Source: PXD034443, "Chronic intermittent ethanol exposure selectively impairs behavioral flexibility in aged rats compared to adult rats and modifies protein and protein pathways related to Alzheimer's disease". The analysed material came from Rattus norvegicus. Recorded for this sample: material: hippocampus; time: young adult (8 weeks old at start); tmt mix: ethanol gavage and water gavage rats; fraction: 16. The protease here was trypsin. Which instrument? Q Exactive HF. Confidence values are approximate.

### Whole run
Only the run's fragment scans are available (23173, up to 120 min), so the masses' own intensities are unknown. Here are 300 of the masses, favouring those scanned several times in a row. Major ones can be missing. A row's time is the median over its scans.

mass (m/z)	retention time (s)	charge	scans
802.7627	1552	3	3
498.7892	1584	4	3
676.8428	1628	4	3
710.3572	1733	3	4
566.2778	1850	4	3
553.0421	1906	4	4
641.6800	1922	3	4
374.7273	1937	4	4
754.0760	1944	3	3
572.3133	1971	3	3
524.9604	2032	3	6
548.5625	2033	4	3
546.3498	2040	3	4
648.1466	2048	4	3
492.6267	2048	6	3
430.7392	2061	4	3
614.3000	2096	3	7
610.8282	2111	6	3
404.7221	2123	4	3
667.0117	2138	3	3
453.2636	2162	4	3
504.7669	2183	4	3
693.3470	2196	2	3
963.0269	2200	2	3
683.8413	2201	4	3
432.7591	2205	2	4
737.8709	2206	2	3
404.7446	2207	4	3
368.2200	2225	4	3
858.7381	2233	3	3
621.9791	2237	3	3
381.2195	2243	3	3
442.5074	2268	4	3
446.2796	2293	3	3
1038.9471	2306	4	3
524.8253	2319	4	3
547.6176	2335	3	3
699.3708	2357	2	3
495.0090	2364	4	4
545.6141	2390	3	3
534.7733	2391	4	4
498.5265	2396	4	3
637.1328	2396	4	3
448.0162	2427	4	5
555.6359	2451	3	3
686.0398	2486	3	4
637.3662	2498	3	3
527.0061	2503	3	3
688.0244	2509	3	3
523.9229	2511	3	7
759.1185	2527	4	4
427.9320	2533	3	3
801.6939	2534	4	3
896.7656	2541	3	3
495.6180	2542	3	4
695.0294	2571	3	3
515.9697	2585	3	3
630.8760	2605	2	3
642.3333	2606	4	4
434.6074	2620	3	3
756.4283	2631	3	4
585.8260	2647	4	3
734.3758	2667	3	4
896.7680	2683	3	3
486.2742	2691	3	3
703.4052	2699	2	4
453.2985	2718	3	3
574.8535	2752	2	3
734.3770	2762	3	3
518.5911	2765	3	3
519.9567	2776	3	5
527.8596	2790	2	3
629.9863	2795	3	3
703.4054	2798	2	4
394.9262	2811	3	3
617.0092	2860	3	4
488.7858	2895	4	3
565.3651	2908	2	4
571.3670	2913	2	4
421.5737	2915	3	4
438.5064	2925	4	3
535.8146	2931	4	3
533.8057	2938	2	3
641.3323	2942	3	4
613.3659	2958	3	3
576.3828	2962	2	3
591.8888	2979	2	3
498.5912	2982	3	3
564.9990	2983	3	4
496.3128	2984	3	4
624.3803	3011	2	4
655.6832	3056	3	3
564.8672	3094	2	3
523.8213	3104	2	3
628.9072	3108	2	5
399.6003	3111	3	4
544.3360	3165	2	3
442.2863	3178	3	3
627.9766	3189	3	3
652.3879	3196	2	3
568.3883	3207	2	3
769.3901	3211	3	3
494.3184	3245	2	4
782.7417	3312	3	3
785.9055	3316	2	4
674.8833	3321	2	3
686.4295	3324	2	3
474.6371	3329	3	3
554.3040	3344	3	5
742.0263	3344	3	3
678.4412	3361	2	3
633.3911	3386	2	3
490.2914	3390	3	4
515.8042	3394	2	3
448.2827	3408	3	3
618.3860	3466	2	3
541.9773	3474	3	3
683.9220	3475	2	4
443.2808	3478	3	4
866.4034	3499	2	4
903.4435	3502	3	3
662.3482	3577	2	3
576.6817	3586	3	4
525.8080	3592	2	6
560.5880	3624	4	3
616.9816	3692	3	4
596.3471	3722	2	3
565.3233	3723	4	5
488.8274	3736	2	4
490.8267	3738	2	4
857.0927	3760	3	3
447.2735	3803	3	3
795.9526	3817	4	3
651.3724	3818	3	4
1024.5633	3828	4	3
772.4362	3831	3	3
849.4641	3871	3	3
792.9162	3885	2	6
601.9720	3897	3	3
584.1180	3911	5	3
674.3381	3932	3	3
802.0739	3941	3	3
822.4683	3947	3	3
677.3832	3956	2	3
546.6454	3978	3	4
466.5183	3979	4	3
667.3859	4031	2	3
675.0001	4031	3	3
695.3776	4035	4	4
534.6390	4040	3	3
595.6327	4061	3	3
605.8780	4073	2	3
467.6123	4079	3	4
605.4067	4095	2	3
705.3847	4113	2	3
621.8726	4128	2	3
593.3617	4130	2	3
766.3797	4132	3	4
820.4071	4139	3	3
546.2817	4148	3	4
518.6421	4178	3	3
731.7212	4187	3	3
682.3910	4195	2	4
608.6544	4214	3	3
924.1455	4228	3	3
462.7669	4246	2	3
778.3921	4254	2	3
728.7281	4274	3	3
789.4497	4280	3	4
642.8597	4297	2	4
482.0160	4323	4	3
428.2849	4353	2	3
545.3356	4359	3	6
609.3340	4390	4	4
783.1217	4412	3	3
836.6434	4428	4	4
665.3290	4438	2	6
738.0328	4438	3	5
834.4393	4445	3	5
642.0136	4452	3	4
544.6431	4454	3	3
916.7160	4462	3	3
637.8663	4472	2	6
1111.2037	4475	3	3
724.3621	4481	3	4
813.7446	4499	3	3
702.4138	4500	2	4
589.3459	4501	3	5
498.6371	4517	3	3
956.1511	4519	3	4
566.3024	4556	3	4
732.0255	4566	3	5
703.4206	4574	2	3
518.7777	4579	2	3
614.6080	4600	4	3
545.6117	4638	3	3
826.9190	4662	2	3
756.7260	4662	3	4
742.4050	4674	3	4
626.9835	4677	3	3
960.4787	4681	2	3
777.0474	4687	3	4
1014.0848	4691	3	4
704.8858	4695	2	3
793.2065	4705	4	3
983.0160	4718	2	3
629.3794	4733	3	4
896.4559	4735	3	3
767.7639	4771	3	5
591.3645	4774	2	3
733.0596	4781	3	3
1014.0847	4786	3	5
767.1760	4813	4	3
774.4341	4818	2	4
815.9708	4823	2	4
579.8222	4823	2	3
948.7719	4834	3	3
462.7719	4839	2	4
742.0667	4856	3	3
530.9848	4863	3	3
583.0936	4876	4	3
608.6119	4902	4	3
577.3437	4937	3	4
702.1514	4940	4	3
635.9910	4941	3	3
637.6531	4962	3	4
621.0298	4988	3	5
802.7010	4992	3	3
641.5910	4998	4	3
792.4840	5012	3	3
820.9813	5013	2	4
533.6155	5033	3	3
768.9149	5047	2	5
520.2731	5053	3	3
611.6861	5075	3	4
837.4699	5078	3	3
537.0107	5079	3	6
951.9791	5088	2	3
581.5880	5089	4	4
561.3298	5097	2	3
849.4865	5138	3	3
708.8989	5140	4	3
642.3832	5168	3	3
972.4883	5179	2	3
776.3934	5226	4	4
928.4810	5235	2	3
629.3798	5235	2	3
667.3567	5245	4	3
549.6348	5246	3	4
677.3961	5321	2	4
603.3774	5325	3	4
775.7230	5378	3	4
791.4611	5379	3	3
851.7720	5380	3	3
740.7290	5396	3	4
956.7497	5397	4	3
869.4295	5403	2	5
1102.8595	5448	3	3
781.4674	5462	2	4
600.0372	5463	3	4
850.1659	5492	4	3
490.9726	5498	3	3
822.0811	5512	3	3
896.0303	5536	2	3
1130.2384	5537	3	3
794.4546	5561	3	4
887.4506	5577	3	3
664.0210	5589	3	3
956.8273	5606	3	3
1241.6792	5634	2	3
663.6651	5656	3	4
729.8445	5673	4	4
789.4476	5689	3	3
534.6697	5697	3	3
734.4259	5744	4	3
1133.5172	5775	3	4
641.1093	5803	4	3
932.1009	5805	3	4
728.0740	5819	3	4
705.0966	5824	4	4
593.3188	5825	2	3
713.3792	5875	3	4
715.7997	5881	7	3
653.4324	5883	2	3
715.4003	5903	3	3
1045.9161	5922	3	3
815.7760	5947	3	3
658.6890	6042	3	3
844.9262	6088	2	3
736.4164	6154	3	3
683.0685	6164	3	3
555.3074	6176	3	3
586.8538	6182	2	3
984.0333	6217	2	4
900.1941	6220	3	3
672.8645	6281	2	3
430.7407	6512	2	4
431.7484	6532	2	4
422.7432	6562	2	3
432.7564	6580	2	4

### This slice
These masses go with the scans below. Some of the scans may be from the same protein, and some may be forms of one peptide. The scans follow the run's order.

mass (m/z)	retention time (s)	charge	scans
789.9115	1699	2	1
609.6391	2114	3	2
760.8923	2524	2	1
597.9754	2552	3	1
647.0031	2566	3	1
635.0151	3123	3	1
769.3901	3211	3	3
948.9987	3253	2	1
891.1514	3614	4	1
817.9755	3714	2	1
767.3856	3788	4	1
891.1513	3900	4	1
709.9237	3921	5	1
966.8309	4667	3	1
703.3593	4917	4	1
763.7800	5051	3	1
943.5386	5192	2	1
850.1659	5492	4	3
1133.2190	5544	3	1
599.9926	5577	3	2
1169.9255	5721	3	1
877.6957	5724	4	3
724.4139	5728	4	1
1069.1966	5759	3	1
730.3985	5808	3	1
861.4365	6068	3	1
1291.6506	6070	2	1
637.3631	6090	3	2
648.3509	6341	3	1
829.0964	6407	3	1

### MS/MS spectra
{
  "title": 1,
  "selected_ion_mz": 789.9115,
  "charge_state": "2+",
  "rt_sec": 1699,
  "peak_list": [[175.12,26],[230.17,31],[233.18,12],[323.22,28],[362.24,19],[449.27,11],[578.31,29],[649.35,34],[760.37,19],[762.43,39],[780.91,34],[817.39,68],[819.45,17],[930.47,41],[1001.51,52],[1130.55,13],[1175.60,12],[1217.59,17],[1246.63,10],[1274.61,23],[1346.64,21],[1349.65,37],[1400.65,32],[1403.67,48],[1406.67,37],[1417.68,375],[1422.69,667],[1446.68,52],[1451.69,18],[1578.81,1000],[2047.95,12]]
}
Annotated peaks:
mz,ion
175.12,y1 +R
760.37,y10
817.39,y11 +G
930.47,y12 +L
1001.51,y13 +A
1130.55,y14 +E
1217.59,y15 +S
362.24,b1 +[+304.2071]-G
449.27,b2 +S
578.31,b3 +E
649.35,b4 +A
762.43,b5 +L
819.45,b6 +G
1175.60,b12
1246.63,b13 +A
780.91,precursor-H2O^2
1578.81,precursor
Candidate: [+304.2071]-GSEALGGGGGGAAGTR (high)

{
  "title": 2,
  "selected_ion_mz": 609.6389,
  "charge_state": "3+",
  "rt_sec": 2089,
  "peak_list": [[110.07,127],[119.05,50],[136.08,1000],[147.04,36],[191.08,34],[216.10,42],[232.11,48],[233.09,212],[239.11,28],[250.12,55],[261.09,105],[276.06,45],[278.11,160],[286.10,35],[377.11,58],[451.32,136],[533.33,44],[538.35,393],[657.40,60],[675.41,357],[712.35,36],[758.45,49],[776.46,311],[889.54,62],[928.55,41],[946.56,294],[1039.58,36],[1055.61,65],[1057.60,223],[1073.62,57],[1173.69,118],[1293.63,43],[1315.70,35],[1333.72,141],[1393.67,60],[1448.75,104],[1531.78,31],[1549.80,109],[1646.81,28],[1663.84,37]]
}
Annotated peaks:
mz,ion
451.32,y1 +K[+304.2071]
538.35,y2 +S
675.41,y3 +H
776.46,y4 +T
889.54,y5 +L
946.56,y6 +G
1173.69,y8 +VQ
1333.72,y9 +C[+57.0215]
1448.75,y10 +D
1549.80,y11 +T
1663.84,y12 +N
278.11,b2 +YN
657.40,y3-H2O
758.45,y4-H2O
928.55,y6-H2O
1057.60,y7-NH3
1315.70,y9-H2O
1531.78,y11-H2O
1646.81,y12-NH3
261.09,b2-NH3
250.12,a2
216.10,internal NT
239.11,internal TH
276.06,internal DC[+57.0215]
377.11,internal TDC[+57.0215]
110.07,Imm-H
136.08,Imm-Y
Candidate: YNTDC[+57.0215]VQGLTHSK[+304.2071] (high)

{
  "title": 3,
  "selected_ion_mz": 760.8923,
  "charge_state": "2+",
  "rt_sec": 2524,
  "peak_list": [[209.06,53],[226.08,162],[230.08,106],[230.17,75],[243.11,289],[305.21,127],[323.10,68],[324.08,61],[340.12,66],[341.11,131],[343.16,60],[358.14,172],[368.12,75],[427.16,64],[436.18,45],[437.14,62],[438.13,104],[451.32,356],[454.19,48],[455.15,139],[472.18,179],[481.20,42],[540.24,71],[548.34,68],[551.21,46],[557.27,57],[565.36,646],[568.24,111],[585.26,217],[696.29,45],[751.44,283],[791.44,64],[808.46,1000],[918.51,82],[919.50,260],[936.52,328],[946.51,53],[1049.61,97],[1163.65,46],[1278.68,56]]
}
Annotated peaks:
mz,ion
451.32,y1 +K[+304.2071]
565.36,y2 +N
751.44,y3 +W
808.46,y4 +G
936.52,y5 +Q
1049.61,y6 +L
1163.65,y7 +N
1278.68,y8 +D
243.11,b2 +NQ
358.14,b3 +D
472.18,b4 +N
585.26,b5 +L
548.34,y2-NH3
791.44,y4-NH3
919.50,y5-NH3
226.08,b2-NH3
340.12,b3-H2O
341.11,b3-NH3
455.15,b4-NH3
568.24,b5-NH3
696.29,b6-NH3
557.27,a5
230.08,internal DN
343.16,internal DNL
305.21,whole tag
Candidate: NQDNLQGWNK[+304.2071] (high)

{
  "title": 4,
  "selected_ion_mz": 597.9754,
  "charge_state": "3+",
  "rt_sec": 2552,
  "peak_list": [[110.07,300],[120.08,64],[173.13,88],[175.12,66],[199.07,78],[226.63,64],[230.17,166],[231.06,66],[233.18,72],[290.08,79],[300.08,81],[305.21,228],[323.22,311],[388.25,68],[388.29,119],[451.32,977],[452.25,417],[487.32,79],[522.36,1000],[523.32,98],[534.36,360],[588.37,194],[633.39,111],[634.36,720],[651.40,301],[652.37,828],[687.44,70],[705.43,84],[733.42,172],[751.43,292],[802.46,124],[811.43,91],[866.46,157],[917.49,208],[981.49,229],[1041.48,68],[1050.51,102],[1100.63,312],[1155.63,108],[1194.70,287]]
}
Annotated peaks:
mz,ion
451.32,y1 +K[+304.2071]
522.36,y2 +A
651.40,y3 +E
811.43,y4 +C[+57.0215]
1041.48,y6 +N[+0.9840]D
452.25,b1 +[+304.2071]-M[+15.9949]
652.37,b3 +VT
751.43,b4 +V
866.46,b5 +N[+0.9840]
981.49,b6 +D
633.39,y3-H2O
487.32,b2-CH4SO
588.37,b3-CH4SO
634.36,b3-H2O
687.44,b4-CH4SO
733.42,b4-H2O
802.46,b5-CH4SO
917.49,b6-CH4SO
523.32,a2
231.06,internal N[+0.9840]D
290.08,internal C[+57.0215]E
305.21,whole tag
Candidate: [+304.2071]-M[+15.9949]VTVN[+0.9840]DC[+57.0215]EAK[+304.2071] (high)

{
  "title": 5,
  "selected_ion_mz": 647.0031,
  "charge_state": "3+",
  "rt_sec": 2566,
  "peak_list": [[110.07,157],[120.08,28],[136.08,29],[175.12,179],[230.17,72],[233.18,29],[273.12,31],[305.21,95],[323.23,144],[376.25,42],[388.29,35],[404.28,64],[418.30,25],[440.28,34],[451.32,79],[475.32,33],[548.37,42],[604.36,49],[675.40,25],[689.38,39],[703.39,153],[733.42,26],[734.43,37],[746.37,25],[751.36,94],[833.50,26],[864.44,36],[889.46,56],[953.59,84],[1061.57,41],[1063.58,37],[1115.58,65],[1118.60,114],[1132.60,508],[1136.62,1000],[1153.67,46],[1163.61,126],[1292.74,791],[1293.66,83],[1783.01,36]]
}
Annotated peaks:
mz,ion
175.12,y1 +R
751.36,y7
864.44,y8 +L
376.25,b1 +[+304.2071]-A
703.39,b4 +TPE
675.40,a4
305.21,whole tag
Candidate: [+304.2071]-ATPEPSSTLSSDTVSR (fairly high)

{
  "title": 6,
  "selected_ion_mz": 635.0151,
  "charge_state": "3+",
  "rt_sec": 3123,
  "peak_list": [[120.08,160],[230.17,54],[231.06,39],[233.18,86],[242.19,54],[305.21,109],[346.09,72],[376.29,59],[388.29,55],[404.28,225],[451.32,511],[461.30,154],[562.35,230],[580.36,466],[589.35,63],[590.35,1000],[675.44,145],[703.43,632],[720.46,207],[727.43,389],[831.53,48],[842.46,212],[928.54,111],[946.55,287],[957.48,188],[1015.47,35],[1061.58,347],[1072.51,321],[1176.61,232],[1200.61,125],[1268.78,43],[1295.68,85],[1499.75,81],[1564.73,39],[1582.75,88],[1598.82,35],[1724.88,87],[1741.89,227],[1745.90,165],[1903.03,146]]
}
Annotated peaks:
mz,ion
451.32,y1 +K[+304.2071]
580.36,y2 +E
727.43,y3 +F
842.46,y4 +D
957.48,y5 +D
1072.51,y6 +D
831.53,b5
946.55,b6 +D
1061.58,b7 +D
1176.61,b8 +D
562.35,y2-H2O
928.54,b6-H2O
1903.03,precursor
231.06,internal DD
346.09,internal DDD
675.44,internal ELK[+304.2071]
120.08,Imm-F
305.21,whole tag
Candidate: VGELK[+304.2071]DDDFEK[+304.2071] (high)

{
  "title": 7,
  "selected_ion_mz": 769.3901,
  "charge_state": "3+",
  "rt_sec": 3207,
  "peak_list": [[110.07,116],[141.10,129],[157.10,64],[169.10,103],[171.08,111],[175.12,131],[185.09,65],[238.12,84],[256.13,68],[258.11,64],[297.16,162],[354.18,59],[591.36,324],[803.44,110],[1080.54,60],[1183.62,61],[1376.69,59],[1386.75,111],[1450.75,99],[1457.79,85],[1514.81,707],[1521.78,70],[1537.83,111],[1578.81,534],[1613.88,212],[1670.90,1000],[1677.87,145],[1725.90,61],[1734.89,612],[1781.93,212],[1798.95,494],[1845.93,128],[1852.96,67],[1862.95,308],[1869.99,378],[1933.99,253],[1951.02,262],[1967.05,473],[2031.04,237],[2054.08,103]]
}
Annotated peaks: none
Candidate: none found

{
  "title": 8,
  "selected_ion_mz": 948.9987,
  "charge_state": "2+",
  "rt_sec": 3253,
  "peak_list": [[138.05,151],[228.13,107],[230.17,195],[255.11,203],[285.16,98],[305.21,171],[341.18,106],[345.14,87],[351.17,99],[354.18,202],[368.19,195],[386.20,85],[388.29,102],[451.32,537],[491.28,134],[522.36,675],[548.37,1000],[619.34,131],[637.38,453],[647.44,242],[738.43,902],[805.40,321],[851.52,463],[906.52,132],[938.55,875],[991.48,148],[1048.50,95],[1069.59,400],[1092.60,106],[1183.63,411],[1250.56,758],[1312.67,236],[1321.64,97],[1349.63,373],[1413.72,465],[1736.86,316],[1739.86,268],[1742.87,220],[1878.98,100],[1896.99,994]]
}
Annotated peaks:
mz,ion
451.32,y1 +K[+304.2071]
548.37,y2 +P
647.44,y3 +V
906.52,y6 +GSD
1092.60,y7 +W
491.28,b2 +[+304.2071]-GE
619.34,b4 +GA
805.40,b6 +GE
991.48,b7 +W
1048.50,b8 +G
1250.56,b10 +SD
1349.63,b11 +V
1321.64,a11
1896.99,precursor
305.21,whole tag
Candidate: [+304.2071]-GEGAGEWGSDVPK[+304.2071] (high)

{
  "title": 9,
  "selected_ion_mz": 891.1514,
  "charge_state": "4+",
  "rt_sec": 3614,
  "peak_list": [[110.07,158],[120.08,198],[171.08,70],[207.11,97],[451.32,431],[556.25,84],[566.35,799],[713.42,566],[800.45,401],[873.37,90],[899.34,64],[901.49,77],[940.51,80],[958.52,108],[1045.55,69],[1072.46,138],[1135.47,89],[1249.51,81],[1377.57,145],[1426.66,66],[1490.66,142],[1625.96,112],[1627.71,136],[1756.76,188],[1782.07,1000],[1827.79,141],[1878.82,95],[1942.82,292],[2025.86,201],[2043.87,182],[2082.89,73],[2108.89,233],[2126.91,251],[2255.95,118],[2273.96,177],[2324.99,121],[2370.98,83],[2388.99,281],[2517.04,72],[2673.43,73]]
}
Annotated peaks:
mz,ion
451.32,y1 +K[+304.2071]
566.35,y2 +D
713.42,y3 +F
800.45,y4 +S
901.49,y5 +T
958.52,y6 +G
1045.55,y7 +S
556.25,b5
873.37,b7 +MW
1135.47,b9 +FD
1249.51,b10 +N
1377.57,b11 +Q
1490.66,b12 +I
1627.71,b13 +H
1756.76,b14 +E
1827.79,b15 +A
1942.82,b16 +D
2043.87,b17 +T
2273.96,b19 +TE
2388.99,b20 +D
2517.04,b21 +Q
940.51,y6-H2O
1426.66,b12-CH4SO
1878.82,b16-CH4SO
2025.86,b17-H2O
2126.91,b18-H2O
2255.95,b19-H2O
2324.99,b20-CH4SO
2370.98,b20-H2O
110.07,Imm-H
120.08,Imm-F
Candidate: M[+15.9949]TVAHMWFDNQIHEADTTEDQSGTSFDK[+304.2071] (medium); MTVAHM[+15.9949]WFDNQIHEADTTEDQSGTSFDK[+304.2071] (very low); MTVAHMW[+15.9949]FDNQIHEADTTEDQSGTSFDK[+304.2071] (very low)
The peaks do not settle the modification site.

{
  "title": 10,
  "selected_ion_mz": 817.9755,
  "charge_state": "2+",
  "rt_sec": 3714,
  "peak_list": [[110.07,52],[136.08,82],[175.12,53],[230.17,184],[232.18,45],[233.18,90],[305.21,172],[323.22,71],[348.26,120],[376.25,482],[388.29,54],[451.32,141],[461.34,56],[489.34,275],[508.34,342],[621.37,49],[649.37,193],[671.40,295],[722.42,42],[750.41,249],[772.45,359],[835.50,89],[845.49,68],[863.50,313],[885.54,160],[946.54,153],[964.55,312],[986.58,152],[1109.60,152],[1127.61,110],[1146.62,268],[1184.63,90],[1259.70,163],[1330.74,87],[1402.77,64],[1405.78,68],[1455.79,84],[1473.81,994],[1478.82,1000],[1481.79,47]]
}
Annotated peaks:
mz,ion
451.32,y1 +K[+304.2071]
508.34,y2 +G
671.40,y3 +Y
772.45,y4 +T
885.54,y5 +L
986.58,y6 +T
1146.62,y7 +C[+57.0215]
1259.70,y8 +I
376.25,b1 +[+304.2071]-A
489.34,b2 +I
649.37,b3 +C[+57.0215]
750.41,b4 +T
863.50,b5 +L
964.55,b6 +T
1127.61,b7 +Y
1184.63,b8 +G
845.49,b5-H2O
946.54,b6-H2O
1109.60,b7-H2O
348.26,a1
461.34,a2
621.37,a3
722.42,a4
835.50,a5
136.08,Imm-Y
305.21,whole tag
Candidate: [+304.2071]-AIC[+57.0215]TLTYGK[+304.2071] (high)

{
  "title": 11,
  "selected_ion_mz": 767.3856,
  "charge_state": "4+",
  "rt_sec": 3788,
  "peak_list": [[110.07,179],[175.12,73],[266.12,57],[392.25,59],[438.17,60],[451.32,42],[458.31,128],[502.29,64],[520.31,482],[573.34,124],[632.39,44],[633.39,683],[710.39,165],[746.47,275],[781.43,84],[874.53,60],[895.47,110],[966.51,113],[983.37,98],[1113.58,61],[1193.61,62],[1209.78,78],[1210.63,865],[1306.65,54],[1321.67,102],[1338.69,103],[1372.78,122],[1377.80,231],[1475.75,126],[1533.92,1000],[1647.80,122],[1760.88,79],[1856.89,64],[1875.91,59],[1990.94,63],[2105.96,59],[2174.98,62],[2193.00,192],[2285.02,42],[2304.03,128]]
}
Annotated peaks:
mz,ion
175.12,y1 +R
458.31,y4 +VLA
573.34,y5 +D
710.39,y6 +H
781.43,y7 +A
895.47,y8 +N
966.51,y9 +A
1113.58,y10 +F
1210.63,y11 +P
1338.69,y12 +Q
1475.75,y13 +H
1647.80,y15 +GD
1760.88,y16 +I
1875.91,y17 +D
1990.94,y18 +D
2105.96,y19 +D
2193.00,y20 +S
392.25,b1 +[+304.2071]-S
520.31,b2 +Q
633.39,b3 +L
746.47,b4 +L
874.53,b5 +Q
1306.65,b9
1856.89,b14
1193.61,y11-NH3
1321.67,y12-NH3
2174.98,y20-H2O
2304.03,y21-NH3
502.29,b2-H2O
266.12,internal HQ
438.17,internal GDHQ
110.07,Imm-H
Candidate: [+304.2071]-SQLLQSDDDIGDHQPFANAHDVLAR (high)

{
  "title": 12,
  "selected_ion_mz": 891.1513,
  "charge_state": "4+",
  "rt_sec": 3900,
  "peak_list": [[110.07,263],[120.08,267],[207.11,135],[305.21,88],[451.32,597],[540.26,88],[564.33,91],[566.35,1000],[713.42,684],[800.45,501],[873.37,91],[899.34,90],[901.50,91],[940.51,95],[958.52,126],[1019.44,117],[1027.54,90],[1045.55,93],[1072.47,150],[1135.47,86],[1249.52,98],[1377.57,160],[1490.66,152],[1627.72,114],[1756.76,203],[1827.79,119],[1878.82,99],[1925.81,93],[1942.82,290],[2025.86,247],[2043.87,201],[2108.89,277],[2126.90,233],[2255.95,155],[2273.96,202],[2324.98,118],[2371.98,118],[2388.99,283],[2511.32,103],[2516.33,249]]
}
Annotated peaks:
mz,ion
451.32,y1 +K[+304.2071]
566.35,y2 +D
713.42,y3 +F
800.45,y4 +S
901.50,y5 +T
958.52,y6 +G
1045.55,y7 +S
540.26,b5
873.37,b7 +M[+15.9949]W
1135.47,b9 +FD
1249.52,b10 +N
1377.57,b11 +Q
1490.66,b12 +I
1627.72,b13 +H
1756.76,b14 +E
1827.79,b15 +A
1942.82,b16 +D
2043.87,b17 +T
2273.96,b19 +TE
2388.99,b20 +D
940.51,y6-H2O
1027.54,y7-H2O
1878.82,b16-CH4SO
1925.81,b16-NH3
2025.86,b17-H2O
2126.90,b18-H2O
2255.95,b19-H2O
2324.98,b20-CH4SO
110.07,Imm-H
120.08,Imm-F
305.21,whole tag
Candidate: MTVAHM[+15.9949]WFDNQIHEADTTEDQSGTSFDK[+304.2071] (low); MTVAHMW[+15.9949]FDNQIHEADTTEDQSGTSFDK[+304.2071] (low)
The peaks do not settle the modification site.

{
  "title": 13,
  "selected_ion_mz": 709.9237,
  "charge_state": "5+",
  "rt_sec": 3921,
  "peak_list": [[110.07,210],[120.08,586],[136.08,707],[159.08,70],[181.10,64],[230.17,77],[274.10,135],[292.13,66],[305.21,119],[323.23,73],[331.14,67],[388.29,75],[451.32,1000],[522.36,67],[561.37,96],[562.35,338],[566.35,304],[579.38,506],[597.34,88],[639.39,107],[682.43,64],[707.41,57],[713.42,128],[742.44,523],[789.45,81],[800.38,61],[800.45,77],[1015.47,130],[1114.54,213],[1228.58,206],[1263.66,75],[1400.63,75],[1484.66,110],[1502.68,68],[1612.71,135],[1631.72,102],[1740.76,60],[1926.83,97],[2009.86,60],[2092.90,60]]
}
Annotated peaks:
mz,ion
451.32,y1 +K[+304.2071]
566.35,y2 +D
713.42,y3 +F
800.45,y4 +S
1740.76,b14
1926.83,b16 +AD
2009.86,b17-H2O
110.07,Imm-H
120.08,Imm-F
305.21,whole tag
Candidate: MTVAHMWFDNQIHEADTTEDQSGTSFDK[+304.2071] (low)

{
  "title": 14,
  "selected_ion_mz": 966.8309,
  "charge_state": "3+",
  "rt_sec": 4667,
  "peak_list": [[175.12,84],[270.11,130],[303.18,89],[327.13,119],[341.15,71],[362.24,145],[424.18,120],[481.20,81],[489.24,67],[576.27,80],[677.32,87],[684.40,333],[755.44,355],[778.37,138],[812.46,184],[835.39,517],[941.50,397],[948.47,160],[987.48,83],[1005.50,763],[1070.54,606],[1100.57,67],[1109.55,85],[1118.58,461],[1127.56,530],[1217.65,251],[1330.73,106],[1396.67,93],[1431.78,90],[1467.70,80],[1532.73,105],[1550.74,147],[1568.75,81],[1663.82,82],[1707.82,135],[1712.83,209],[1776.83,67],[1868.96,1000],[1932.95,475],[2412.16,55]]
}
Annotated peaks:
mz,ion
175.12,y1 +R
303.18,y2 +Q
489.24,y4 +GE
576.27,y5 +S
677.32,y6 +T
778.37,y7 +T
835.39,y8 +G
948.47,y9 +L
1005.50,y10 +G
1118.58,y11 +L
1217.65,y12 +V
1330.73,y13 +L
1431.78,y14 +T
362.24,b1 +[+304.2071]-G
684.40,b4 +PPQ
755.44,b5 +A
812.46,b6 +G
941.50,b7 +E
1070.54,b8 +E
1127.56,b9 +G
1396.67,b12 +PGD
1467.70,b13 +A
1568.75,b14 +T
987.48,y10-H2O
1100.57,y11-H2O
1109.55,b9-H2O
1550.74,b14-H2O
1663.82,b15-H2O
270.11,internal PGD
327.13,internal GPGD
341.15,internal EGPG
Candidate: [+304.2071]-GPPQAGEEGPGDATLVLGLGTTSGEQR (high)

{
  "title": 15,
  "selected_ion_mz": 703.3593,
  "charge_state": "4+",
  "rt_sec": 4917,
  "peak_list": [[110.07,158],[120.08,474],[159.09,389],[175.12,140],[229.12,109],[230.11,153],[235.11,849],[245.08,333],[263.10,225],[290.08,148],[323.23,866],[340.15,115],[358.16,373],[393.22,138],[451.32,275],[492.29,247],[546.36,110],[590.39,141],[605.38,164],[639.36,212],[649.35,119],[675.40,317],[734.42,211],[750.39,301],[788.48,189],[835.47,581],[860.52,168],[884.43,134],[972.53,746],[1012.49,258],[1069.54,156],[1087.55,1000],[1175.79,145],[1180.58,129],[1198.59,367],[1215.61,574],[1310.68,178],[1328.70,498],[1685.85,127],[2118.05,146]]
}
Annotated peaks:
mz,ion
175.12,y1 +R
393.22,y3 +FA
492.29,y4 +V
605.38,y5 +I
734.42,y6 +E
835.47,y7 +T
972.53,y8 +H
1087.55,y9 +N[+0.9840]
1215.61,y10 +Q
1328.70,y11 +L
1685.85,y14 +DEI
884.43,b5
1012.49,b6 +Q
1069.54,y9-H2O
1198.59,y10-NH3
1310.68,y11-H2O
229.12,internal ID
245.08,internal DE
358.16,internal IDE
110.07,Imm-H
120.08,Imm-F
Candidate: [+304.2071]-DFTSEQIDEILQN[+0.9840]HTEIVFAR (high)

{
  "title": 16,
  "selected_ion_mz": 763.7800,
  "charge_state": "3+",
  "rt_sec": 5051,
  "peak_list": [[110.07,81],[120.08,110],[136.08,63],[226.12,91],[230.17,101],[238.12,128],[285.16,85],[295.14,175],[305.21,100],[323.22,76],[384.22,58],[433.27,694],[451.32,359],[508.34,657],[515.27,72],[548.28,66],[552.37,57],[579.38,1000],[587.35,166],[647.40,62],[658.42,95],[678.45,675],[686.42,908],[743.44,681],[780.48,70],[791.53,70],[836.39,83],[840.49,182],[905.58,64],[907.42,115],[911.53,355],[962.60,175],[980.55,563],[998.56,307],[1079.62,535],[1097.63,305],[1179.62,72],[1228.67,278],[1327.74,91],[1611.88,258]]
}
Annotated peaks:
mz,ion
451.32,y1 +K[+304.2071]
508.34,y2 +G
579.38,y3 +A
678.45,y4 +V
791.53,y5 +L
905.58,y6 +N
962.60,y7 +G
433.27,b1 +[+304.2071]-Q
587.35,b3 +PG
686.42,b4 +V
743.44,b5 +G
840.49,b6 +P
911.53,b7 +A
998.56,b8 +S
1097.63,b9 +V
1228.67,b10 +M
1327.74,b11 +V
1611.88,b14 +GNL
980.55,b8-H2O
1079.62,b9-H2O
658.42,a4
226.12,internal GPA
285.16,internal GNL
384.22,internal VGNL
305.21,whole tag
Candidate: [+304.2071]-QPGVGPASVMVGNLVAGK[+304.2071] (high)

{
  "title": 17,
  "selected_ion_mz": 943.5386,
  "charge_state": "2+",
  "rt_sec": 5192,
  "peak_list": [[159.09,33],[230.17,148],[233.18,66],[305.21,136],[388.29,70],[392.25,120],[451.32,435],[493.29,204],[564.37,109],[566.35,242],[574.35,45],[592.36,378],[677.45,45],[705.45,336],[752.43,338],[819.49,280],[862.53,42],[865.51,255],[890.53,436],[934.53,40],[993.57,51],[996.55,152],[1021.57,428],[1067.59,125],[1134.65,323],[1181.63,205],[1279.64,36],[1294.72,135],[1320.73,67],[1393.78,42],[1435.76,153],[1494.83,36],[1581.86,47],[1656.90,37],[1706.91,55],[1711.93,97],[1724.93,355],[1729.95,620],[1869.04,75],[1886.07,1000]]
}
Annotated peaks:
mz,ion
451.32,y1 +K[+304.2071]
566.35,y2 +D
752.43,y3 +W
865.51,y4 +L
996.55,y5 +M
1067.59,y6 +A
1181.63,y7 +N
1294.72,y8 +I
1393.78,y9 +V
1494.83,y10 +T
392.25,b1 +[+304.2071]-S
493.29,b2 +T
592.36,b3 +V
705.45,b4 +I
819.49,b5 +N
890.53,b6 +A
1021.57,b7 +M
1134.65,b8 +L
1320.73,b9 +W
1435.76,b10 +D
574.35,b3-H2O
564.37,a3
677.45,a4
862.53,a6
993.57,a7
934.53,precursor-H2O^2
1886.07,precursor
159.09,Imm-W
305.21,whole tag
Candidate: [+304.2071]-STVINAMLWDK[+304.2071] (high)

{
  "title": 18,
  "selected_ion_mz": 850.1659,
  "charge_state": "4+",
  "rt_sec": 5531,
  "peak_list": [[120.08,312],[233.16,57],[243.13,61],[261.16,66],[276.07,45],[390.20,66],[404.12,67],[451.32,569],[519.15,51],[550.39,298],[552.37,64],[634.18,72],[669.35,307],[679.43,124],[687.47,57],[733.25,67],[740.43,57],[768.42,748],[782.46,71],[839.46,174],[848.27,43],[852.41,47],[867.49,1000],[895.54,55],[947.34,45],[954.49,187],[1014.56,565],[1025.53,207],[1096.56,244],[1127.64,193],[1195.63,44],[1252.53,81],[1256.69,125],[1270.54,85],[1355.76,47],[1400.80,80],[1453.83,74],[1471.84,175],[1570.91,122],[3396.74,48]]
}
Annotated peaks:
mz,ion
451.32,y1 +K[+304.2071]
550.39,y2 +V
679.43,y3 +E
839.46,y4 +C[+57.0215]
954.49,y5 +D
1025.53,y6 +A
1096.56,y7 +A
1195.63,y8 +V
669.35,b3 +[+304.2071]-YSN
768.42,b4 +V
867.49,b5 +V
1014.56,b6 +F
1127.64,b7 +L
1256.69,b8 +E
1355.76,b9 +V
740.43,a4
233.16,internal FL-CO
243.13,internal LE
261.16,internal FL
276.07,internal DC[+57.0215]
390.20,internal FLE
404.12,internal DC[+57.0215]Q
519.15,internal DDC[+57.0215]Q
120.08,Imm-F
Candidate: [+304.2071]-YSNVVFLEVDVDDC[+57.0215]QDVAADC[+57.0215]EVK[+304.2071] (high)

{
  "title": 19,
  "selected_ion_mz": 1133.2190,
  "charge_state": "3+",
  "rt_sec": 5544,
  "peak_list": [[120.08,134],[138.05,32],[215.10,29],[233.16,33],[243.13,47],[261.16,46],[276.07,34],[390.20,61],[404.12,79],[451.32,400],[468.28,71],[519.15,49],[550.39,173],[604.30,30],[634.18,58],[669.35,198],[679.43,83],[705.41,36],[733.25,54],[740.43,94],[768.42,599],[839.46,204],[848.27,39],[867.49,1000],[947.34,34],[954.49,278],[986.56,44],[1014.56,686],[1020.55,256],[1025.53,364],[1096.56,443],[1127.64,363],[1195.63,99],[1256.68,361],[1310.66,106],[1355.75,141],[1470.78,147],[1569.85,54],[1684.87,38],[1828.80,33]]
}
Same neutral mass as scan 18, at another charge and at about the same time. Shared peaks include that scan's y1, y2, y3, y4, y5, y6, y7 and y8.
Annotated peaks:
mz,ion
451.32,y1 +K[+304.2071]
550.39,y2 +V
679.43,y3 +E
839.46,y4 +C[+57.0215]
954.49,y5 +D
1025.53,y6 +A
1096.56,y7 +A
1195.63,y8 +V
1310.66,y9 +D
1828.80,y13
468.28,b1 +[+304.2071]-Y
669.35,b3 +SN
768.42,b4 +V
867.49,b5 +V
1014.56,b6 +F
1127.64,b7 +L
1256.68,b8 +E
1355.75,b9 +V
1470.78,b10 +D
1569.85,b11 +V
1684.87,b12 +D
740.43,a4
986.56,a6
215.10,internal VD
233.16,internal FL-CO
243.13,internal LE
261.16,internal FL
276.07,internal DC[+57.0215]
390.20,internal FLE
404.12,internal DC[+57.0215]Q
519.15,internal DDC[+57.0215]Q
120.08,Imm-F
Candidate: [+304.2071]-YSNVVFLEVDVDDC[+57.0215]QDVAADC[+57.0215]EVK[+304.2071] (high)

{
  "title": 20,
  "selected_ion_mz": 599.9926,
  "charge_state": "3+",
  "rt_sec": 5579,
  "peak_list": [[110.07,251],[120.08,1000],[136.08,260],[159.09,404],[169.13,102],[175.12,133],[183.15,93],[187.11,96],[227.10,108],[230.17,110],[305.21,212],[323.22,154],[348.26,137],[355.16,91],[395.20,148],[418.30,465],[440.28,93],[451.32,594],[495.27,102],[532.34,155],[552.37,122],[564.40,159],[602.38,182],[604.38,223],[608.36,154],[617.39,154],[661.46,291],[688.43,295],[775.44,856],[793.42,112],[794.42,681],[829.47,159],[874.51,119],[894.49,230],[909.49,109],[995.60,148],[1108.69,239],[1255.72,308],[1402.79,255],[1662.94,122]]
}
Annotated peaks:
mz,ion
175.12,y1 +R
395.20,y3 +YG
793.42,y7
418.30,b1 +[+304.2071]-I
604.38,b2 +W
775.44,b4 +NG
136.08,Imm-Y
159.09,Imm-W
305.21,whole tag
Candidate: [+304.2071]-IWNGMVGELVYGR (high)

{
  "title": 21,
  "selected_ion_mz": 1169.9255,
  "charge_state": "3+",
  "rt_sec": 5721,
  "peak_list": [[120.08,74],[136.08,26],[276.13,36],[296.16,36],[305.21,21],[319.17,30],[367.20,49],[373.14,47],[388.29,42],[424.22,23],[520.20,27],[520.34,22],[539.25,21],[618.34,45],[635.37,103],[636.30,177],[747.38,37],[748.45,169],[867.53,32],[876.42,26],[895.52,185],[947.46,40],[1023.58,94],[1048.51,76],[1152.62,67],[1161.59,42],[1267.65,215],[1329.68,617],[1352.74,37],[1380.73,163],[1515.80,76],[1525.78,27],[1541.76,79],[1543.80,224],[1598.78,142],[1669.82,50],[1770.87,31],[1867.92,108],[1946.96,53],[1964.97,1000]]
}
Annotated peaks:
mz,ion
319.17,y3 +SGR
618.34,y5 +WL
747.38,y6 +E
876.42,y7 +E
947.46,y8 +A
1048.51,y9 +T
1161.59,y10 +L
1329.68,y12 +PA
1541.76,y14 +PD
1598.78,y15 +G
1669.82,y16 +A
1770.87,y17 +T
1867.92,y18 +P
1964.97,y19 +P
520.34,b2 +K[+304.2071]S
635.37,b3 +D
748.45,b4 +L
895.52,b5 +F
1023.58,b6 +Q
1152.62,b7 +E
1267.65,b8 +D
1380.73,b9 +L
1543.80,b10 +Y
1946.96,y19-H2O
1525.78,b10-H2O
867.53,a5
1352.74,a9
1515.80,a10
276.13,internal FQ
296.16,internal PPT
367.20,internal PPTA
373.14,internal QED
424.22,internal PPTAG
520.20,internal FQED
539.25,internal PTAGPD
120.08,Imm-F
136.08,Imm-Y
305.21,whole tag
Candidate: K[+304.2071]SDLFQEDLYPPTAGPDPALTAEEWLSGR (high)

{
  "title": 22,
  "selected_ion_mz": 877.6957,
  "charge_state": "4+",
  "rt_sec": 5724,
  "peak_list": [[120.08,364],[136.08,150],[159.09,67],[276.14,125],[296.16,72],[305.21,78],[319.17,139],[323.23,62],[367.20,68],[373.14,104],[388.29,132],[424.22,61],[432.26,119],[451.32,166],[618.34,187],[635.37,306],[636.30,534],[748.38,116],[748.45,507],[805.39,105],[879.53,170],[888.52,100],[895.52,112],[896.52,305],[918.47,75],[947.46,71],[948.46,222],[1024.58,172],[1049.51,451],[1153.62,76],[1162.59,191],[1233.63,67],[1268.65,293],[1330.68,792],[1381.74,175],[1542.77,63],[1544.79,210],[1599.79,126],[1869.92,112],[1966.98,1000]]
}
The same neutral mass as scan 21, in a different charge state and at about the same time. A modification may sit on another residue here, which would move the fragments between the two sites. Recurring here: that scan's b3, b4, b5, y3, y5 and y8.
Annotated peaks:
mz,ion
319.17,y3 +SGR
432.26,y4 +L
618.34,y5 +W
947.46,y8 +AEE
635.37,b3 +[+304.2071]-KSD
748.45,b4 +L
895.52,b5 +F
296.16,internal PPT
367.20,internal PPTA
373.14,internal QED
424.22,internal PPTAG
120.08,Imm-F
136.08,Imm-Y
159.09,Imm-W
305.21,whole tag
Candidate: [+304.2071]-KSDLFQEDLYPPTAGPDPALTAEEWLSGR (low); K[+304.2071]SDLFQEDLYPPTAGPDPALTAEEWLSGR (very low)
The peaks do not settle the modification site.

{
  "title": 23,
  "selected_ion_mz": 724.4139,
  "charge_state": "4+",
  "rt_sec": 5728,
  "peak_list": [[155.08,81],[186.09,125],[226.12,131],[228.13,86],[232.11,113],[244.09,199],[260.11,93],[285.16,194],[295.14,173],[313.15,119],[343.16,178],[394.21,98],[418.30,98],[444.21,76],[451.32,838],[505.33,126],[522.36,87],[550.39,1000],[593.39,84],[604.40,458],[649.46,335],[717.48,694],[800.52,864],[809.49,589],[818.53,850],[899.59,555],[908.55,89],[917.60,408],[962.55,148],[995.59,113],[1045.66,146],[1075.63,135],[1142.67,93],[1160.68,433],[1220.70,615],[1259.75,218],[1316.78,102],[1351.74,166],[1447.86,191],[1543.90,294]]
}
Annotated peaks:
mz,ion
451.32,y1 +K[+304.2071]
550.39,y2 +V
649.46,y3 +V
809.49,y4 +C[+57.0215]
908.55,y5 +V
995.59,y6 +S
1220.70,y9 +PGA
1351.74,y10 +M
418.30,b1 +[+304.2071]-L
505.33,b2 +S
604.40,b3 +V
717.48,b4 +L
818.53,b5 +T
917.60,b6 +V
1045.66,b7 +Q
1160.68,b8 +D
1259.75,b9 +V
1316.78,b10 +G
1543.90,b12 +QV
800.52,b5-H2O
899.59,b6-H2O
1142.67,b8-H2O
155.08,internal PG
186.09,internal GQ
226.12,internal PGA
228.13,internal VQ
232.11,internal VC[+57.0215]-CO
244.09,internal QD
260.11,internal VC[+57.0215]
285.16,internal VGQ
313.15,internal PGAS
343.16,internal VQD
444.21,internal TVQD
Candidate: [+304.2071]-LSVLTVQDVGQVMPGASVC[+57.0215]VVK[+304.2071] (high)

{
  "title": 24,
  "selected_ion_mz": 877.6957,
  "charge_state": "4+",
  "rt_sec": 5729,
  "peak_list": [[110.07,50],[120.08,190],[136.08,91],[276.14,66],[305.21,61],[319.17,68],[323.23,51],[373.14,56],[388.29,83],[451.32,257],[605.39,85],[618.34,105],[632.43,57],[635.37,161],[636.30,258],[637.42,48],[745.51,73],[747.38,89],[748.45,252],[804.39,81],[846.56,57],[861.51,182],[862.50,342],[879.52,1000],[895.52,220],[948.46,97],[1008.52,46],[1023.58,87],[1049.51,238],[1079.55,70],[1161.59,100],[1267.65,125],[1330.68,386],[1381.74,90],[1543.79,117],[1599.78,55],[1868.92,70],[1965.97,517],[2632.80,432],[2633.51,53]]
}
Same neutral mass as scan 21, at another charge and at about the same time. Recurring here: scan 21's b5, b6, b8, b10, y3, y5, y6 and y10.
Annotated peaks:
mz,ion
319.17,y3 +SGR
618.34,y5 +WL
747.38,y6 +E
1161.59,y10
635.37,b3 +K[+304.2071]SD
748.45,b4 +L
895.52,b5 +F
1023.58,b6 +Q
1267.65,b8 +ED
1543.79,b10 +LY
373.14,internal QED
120.08,Imm-F
136.08,Imm-Y
305.21,whole tag
Candidate: K[+304.2071]SDLFQEDLYPPTAGPDPALTAEEWLSGR (medium); [+304.2071]-KSDLFQEDLYPPTAGPDPALTAEEWLSGR (very low)
The peaks do not settle the modification site.

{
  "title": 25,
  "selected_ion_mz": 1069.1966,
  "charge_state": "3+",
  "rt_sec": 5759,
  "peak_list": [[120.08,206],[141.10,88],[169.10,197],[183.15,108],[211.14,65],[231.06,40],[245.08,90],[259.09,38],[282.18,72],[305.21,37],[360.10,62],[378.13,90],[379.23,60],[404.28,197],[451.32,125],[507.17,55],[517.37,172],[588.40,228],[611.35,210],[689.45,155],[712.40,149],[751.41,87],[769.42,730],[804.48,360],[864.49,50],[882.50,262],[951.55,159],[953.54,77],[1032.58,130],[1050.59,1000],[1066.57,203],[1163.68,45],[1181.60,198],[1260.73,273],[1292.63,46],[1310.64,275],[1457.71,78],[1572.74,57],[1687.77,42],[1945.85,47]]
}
Annotated peaks:
mz,ion
451.32,y1 +K[+304.2071]
611.35,y2 +C[+57.0215]
712.40,y3 +T
769.42,y4 +G
882.50,y5 +I
953.54,y6 +A
1050.59,y7 +P
1163.68,y8 +L
1260.73,y9 +P
404.28,b1 +[+304.2071]-V
517.37,b2 +L
588.40,b3 +A
689.45,b4 +T
804.48,b5 +D
951.55,b6 +F
1066.57,b7 +D
1181.60,b8 +D
1310.64,b9 +E
1457.71,b10 +F
1572.74,b11 +D
1687.77,b12 +D
1945.85,b14 +EE
751.41,y4-H2O
864.49,y5-H2O
1032.58,y7-H2O
1292.63,b9-H2O
141.10,internal PA-CO
169.10,internal PA
183.15,internal PL-CO
211.14,internal PL
231.06,internal DD
245.08,internal DE
259.09,internal EE
282.18,internal LPA
360.10,internal DDE
378.13,internal DFD
379.23,internal PLPA
507.17,internal FDDE
120.08,Imm-F
305.21,whole tag
Candidate: [+304.2071]-VLATDFDDEFDDEEPLPAIGTC[+57.0215]K[+304.2071] (high)

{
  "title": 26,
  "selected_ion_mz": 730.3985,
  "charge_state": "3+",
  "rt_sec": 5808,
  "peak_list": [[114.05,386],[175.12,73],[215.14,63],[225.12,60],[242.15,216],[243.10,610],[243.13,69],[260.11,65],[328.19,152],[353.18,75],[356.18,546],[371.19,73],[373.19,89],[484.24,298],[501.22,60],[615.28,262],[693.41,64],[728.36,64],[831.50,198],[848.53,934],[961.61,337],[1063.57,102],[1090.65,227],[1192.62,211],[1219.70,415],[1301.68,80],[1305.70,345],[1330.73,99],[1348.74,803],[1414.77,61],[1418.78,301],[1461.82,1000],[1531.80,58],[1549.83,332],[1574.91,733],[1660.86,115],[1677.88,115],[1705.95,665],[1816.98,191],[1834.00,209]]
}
Annotated peaks:
mz,ion
175.12,y1 +R
848.53,y5
961.61,y6 +I
1090.65,y7 +E
1219.70,y8 +E
1348.74,y9 +E
1461.82,y10 +L
1574.91,y11 +L
1705.95,y12 +M
1834.00,y13 +Q
114.05,b1 +[+42.0106]-A
243.10,b2 +E
356.18,b3 +L
484.24,b4 +Q
615.28,b5 +M
728.36,b6 +L
831.50,y5-NH3
1330.73,y9-H2O
1816.98,y13-NH3
328.19,a3
215.14,internal EL-CO
225.12,internal EL-H2O
242.15,internal LQ
243.13,internal EL
260.11,internal QM
353.18,internal ELQ-H2O
371.19,internal ELQ
373.19,internal LQM
501.22,internal LEEE
Candidate: [+42.0106]-AELQMLLEEEIPSGK[+304.2071]R (high)

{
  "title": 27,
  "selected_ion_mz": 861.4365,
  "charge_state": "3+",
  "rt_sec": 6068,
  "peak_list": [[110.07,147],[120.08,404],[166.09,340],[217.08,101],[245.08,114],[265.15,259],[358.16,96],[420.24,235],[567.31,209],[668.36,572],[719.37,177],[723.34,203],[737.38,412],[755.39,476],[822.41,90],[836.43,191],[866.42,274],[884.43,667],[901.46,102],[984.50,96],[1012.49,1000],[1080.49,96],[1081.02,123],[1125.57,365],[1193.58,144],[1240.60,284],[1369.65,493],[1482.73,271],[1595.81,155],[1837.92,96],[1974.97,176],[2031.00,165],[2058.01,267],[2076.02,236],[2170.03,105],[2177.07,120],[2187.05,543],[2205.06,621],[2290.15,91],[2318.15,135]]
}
Annotated peaks:
mz,ion
166.09,y1 +F
265.15,y2 +V
420.24,b1 +[+304.2071]-D
567.31,b2 +F
668.36,b3 +T
755.39,b4 +S
884.43,b5 +E
1012.49,b6 +Q
1125.57,b7 +I
1240.60,b8 +D
1369.65,b9 +E
1482.73,b10 +I
1595.81,b11 +L
1837.92,b13 +QN
1974.97,b14 +H
2076.02,b15 +T
2205.06,b16 +E
2318.15,b17 +I
737.38,b4-H2O
866.42,b5-H2O
2058.01,b15-H2O
2187.05,b16-H2O
984.50,a6
2177.07,a16
2290.15,a17
217.08,internal SE
245.08,internal DE
358.16,internal IDE
110.07,Imm-H
120.08,Imm-F
Candidate: [+304.2071]-DFTSEQIDEILQNHTEIVF (high)

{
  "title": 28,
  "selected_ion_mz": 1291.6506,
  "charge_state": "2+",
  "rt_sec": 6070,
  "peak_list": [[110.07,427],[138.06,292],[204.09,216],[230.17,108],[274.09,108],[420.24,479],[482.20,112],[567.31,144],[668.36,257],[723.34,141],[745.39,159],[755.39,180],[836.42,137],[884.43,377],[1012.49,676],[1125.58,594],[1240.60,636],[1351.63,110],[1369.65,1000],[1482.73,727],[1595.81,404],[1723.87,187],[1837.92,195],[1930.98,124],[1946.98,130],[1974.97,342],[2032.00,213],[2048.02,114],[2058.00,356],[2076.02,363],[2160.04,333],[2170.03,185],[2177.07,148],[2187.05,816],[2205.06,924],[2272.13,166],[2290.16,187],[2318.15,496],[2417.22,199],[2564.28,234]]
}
The same neutral mass as scan 27, in a different charge state and at about the same time. Shared peaks include that scan's b9, b10, b11, b13, b14, b15, b16 and b17.
Annotated peaks:
mz,ion
745.39,y6
420.24,b1 +[+304.2071]-D
567.31,b2 +F
668.36,b3 +T
755.39,b4 +S
884.43,b5 +E
1012.49,b6 +Q
1125.58,b7 +I
1240.60,b8 +D
1369.65,b9 +E
1482.73,b10 +I
1595.81,b11 +L
1723.87,b12 +Q
1837.92,b13 +N
1974.97,b14 +H
2076.02,b15 +T
2205.06,b16 +E
2318.15,b17 +I
2417.22,b18 +V
1351.63,b9-H2O
2058.00,b15-H2O
2187.05,b16-H2O
1946.98,a14
2048.02,a15
2177.07,a16
2290.16,a17
482.20,internal NHTE
110.07,Imm-H
Candidate: [+304.2071]-DFTSEQIDEILQNHTEIVF (high)

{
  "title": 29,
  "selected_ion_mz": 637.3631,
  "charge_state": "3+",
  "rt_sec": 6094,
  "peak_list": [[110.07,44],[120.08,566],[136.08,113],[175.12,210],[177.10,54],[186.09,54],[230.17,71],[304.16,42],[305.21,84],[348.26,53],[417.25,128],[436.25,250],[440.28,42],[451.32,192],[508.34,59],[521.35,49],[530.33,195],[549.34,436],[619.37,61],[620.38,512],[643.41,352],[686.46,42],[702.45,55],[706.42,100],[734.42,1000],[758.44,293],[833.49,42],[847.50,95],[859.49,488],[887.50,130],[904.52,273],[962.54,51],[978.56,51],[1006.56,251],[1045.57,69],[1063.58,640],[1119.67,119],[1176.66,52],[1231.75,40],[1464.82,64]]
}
Annotated peaks:
mz,ion
175.12,y1 +R
304.16,y2 +E
417.25,y3 +L
530.33,y4 +L
643.41,y5 +I
758.44,y6 +D
859.49,y7 +T
1006.56,y8 +F
1063.58,y9 +G
1176.66,y10 +L
436.25,b1 +[+304.2071]-M
549.34,b2 +L
620.38,b3 +A
734.42,b4 +N
847.50,b5 +L
904.52,b6 +G
1045.57,y9-H2O
887.50,b6-NH3
521.35,a2
706.42,a4
186.09,internal AN
120.08,Imm-F
305.21,whole tag
Candidate: [+304.2071]-MLANLGFTDILLER (high)

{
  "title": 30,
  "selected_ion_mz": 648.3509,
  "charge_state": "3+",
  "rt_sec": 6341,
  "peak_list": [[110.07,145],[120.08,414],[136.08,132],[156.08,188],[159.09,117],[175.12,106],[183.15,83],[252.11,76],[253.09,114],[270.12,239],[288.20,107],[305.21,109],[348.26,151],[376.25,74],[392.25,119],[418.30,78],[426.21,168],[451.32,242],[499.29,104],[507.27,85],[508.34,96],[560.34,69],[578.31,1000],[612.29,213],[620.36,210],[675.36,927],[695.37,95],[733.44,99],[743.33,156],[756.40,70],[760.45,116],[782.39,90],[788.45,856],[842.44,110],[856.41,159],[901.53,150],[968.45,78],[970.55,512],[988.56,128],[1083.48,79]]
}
Annotated peaks:
mz,ion
156.08,y1 +H
270.12,y2 +N
426.21,y4 +GV
612.29,y5 +W
743.33,y6 +M
856.41,y7 +L
376.25,b1 +[+304.2071]-A
578.31,b3 +SD
675.36,b4 +P
788.45,b5 +L
901.53,b6 +L
988.56,b7 +S
252.11,y2-H2O
253.09,y2-NH3
970.55,b7-H2O
348.26,a1
760.45,a5
110.07,Imm-H
159.09,Imm-W
305.21,whole tag
Candidate: [+304.2071]-ASDPLLSVLMWGVNH (high)

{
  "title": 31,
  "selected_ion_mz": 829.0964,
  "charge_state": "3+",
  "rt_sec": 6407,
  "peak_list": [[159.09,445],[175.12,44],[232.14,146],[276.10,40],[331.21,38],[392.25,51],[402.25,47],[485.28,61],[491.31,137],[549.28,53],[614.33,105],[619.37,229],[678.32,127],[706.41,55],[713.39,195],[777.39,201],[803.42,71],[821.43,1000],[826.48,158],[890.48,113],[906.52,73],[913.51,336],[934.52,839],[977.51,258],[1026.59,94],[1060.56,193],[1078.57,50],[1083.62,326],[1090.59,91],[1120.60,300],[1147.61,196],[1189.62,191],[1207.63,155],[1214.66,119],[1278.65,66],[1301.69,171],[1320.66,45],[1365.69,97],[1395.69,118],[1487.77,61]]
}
Annotated peaks:
mz,ion
175.12,y1 +R
232.14,y2 +G
331.21,y3 +V
402.25,y4 +A
549.28,y5 +M[+15.9949]
678.32,y6 +E
777.39,y7 +V
890.48,y8 +L
977.51,y9 +S
1090.59,y10 +L
1147.61,y11 +G
1278.65,y12 +M
1365.69,y13 +S
392.25,b1 +[+304.2071]-S
491.31,b2 +V
619.37,b3 +Q
706.41,b4 +S
821.43,b5 +D
934.52,b6 +I
1120.60,b7 +W
1207.63,b8 +S
1395.69,b10 +MG
485.28,y5-CH4SO
614.33,y6-CH4SO
713.39,y7-CH4SO
826.48,y8-CH4SO
913.51,y9-CH4SO
1026.59,y10-CH4SO
1083.62,y11-CH4SO
1214.66,y12-CH4SO
1301.69,y13-CH4SO
1487.77,y14-CH4SO
803.42,b5-H2O
1189.62,b8-H2O
1320.66,b9-H2O
906.52,a6
276.10,internal SMG
159.09,Imm-W
Candidate: [+304.2071]-SVQSDIWSMGLSLVEM[+15.9949]AVGR (high)

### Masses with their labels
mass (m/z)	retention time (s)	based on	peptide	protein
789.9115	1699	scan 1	[+304.2071]-GSEALGGGGGGAAGTR	Slc6a11
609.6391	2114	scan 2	YNTDC[+57.0215]VQGLTHSK[+304.2071]	Atp1a3
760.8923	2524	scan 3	NQDNLQGWNK[+304.2071]	Cmpk1
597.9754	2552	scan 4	[+304.2071]-M[+15.9949]VTVN[+0.9840]DC[+57.0215]EAK[+304.2071]	Slc6a11
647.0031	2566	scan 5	[+304.2071]-ATPEPSSTLSSDTVSR	Coro1a
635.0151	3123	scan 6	VGELK[+304.2071]DDDFEK[+304.2071]	Map2k1
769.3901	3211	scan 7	no label	-
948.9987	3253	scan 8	[+304.2071]-GEGAGEWGSDVPK[+304.2071]	non-specific serine/threonine protein kinase (A6JB87)
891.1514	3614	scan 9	M[+15.9949]TVAHMWFDNQIHEADTTEDQSGTSFDK[+304.2071] (site uncertain)	Atp1a3
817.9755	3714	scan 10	[+304.2071]-AIC[+57.0215]TLTYGK[+304.2071]	Dip2a
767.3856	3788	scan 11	[+304.2071]-SQLLQSDDDIGDHQPFANAHDVLAR	Tmem9b
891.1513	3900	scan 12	MTVAHM[+15.9949]WFDNQIHEADTTEDQSGTSFDK[+304.2071] (site uncertain)	Atp1a3
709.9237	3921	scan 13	MTVAHMWFDNQIHEADTTEDQSGTSFDK[+304.2071] (uncertain)	Atp1a3, if the peptide is right
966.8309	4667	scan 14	[+304.2071]-GPPQAGEEGPGDATLVLGLGTTSGEQR	non-specific serine/threonine protein kinase (A6JB87)
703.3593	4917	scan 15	[+304.2071]-DFTSEQIDEILQN[+0.9840]HTEIVFAR	Atp1a3
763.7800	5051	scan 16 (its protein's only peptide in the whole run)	[+304.2071]-QPGVGPASVMVGNLVAGK[+304.2071]	Dip2b (rests on one peptide)
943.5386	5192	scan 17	[+304.2071]-STVINAMLWDK[+304.2071]	Mfn2
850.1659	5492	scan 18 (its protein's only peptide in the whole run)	[+304.2071]-YSNVVFLEVDVDDC[+57.0215]QDVAADC[+57.0215]EVK[+304.2071]	Txn (rests on one peptide)
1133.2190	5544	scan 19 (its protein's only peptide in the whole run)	[+304.2071]-YSNVVFLEVDVDDC[+57.0215]QDVAADC[+57.0215]EVK[+304.2071]	Txn (rests on one peptide)
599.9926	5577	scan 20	[+304.2071]-IWNGMVGELVYGR	Gria3
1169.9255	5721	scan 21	K[+304.2071]SDLFQEDLYPPTAGPDPALTAEEWLSGR	Coro1a
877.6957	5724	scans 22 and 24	K[+304.2071]SDLFQEDLYPPTAGPDPALTAEEWLSGR (site uncertain)	Coro1a
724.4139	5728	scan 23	[+304.2071]-LSVLTVQDVGQVMPGASVC[+57.0215]VVK[+304.2071]	Dip2a
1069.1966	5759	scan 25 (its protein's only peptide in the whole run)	[+304.2071]-VLATDFDDEFDDEEPLPAIGTC[+57.0215]K[+304.2071]	Fnbp1 (rests on one peptide)
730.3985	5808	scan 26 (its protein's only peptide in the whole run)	[+42.0106]-AELQMLLEEEIPSGK[+304.2071]R	Abi1 (rests on one peptide)
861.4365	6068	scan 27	[+304.2071]-DFTSEQIDEILQNHTEIVF	Atp1a3
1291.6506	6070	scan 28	[+304.2071]-DFTSEQIDEILQNHTEIVF	Atp1a3
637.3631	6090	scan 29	[+304.2071]-MLANLGFTDILLER	Gria3
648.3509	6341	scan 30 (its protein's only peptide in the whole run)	[+304.2071]-ASDPLLSVLMWGVNH	Pip4k2a (rests on one peptide)
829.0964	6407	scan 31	[+304.2071]-SVQSDIWSMGLSLVEM[+15.9949]AVGR	Map2k1

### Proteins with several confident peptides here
- Scans 1 and 4: 2 peptides of Sodium- and chloride-dependent GABA transporter 3 (Slc6a11, P31647). These scans cover residues 20-35 and 601-610 of its 627 residues.
- Scans 2, 9, 12, 15, 27 and 28: 4 peptides of Sodium/potassium-transporting ATPase subunit alpha-3 (Atp1a3, P06687). These scans cover residues 45-57, 376-403 and 662-682 of its 1013 residues. Scan 13 may belong here too.
- Scans 5, 21, 22 and 24: 2 peptides of Coronin-1A (Coro1a, Q91ZN1). These scans cover residues 355-383 and 417-432 of its 461 residues.
- Scans 6 and 31: 2 peptides of Dual specificity mitogen-activated protein kinase kinase 1 (Map2k1, Q01986). These scans cover residues 60-70 and 241-260 of its 393 residues.
- Scans 8 and 14: 2 peptides of non-specific serine/threonine protein kinase (rCG_54042, A6JB87). These scans cover residues 843-855 and 1012-1038 of its 1234 residues.
- Scans 10 and 23: 2 peptides of Disco-interacting protein 2 homolog A (Dip2a, F1LZ43). These scans cover residues 351-359 and 701-722 of its 1571 residues.
- Scans 20 and 29: 2 peptides of Glutamate receptor 3 (Gria3, P19492). These scans cover residues 240-253 and 483-495 of its 888 residues.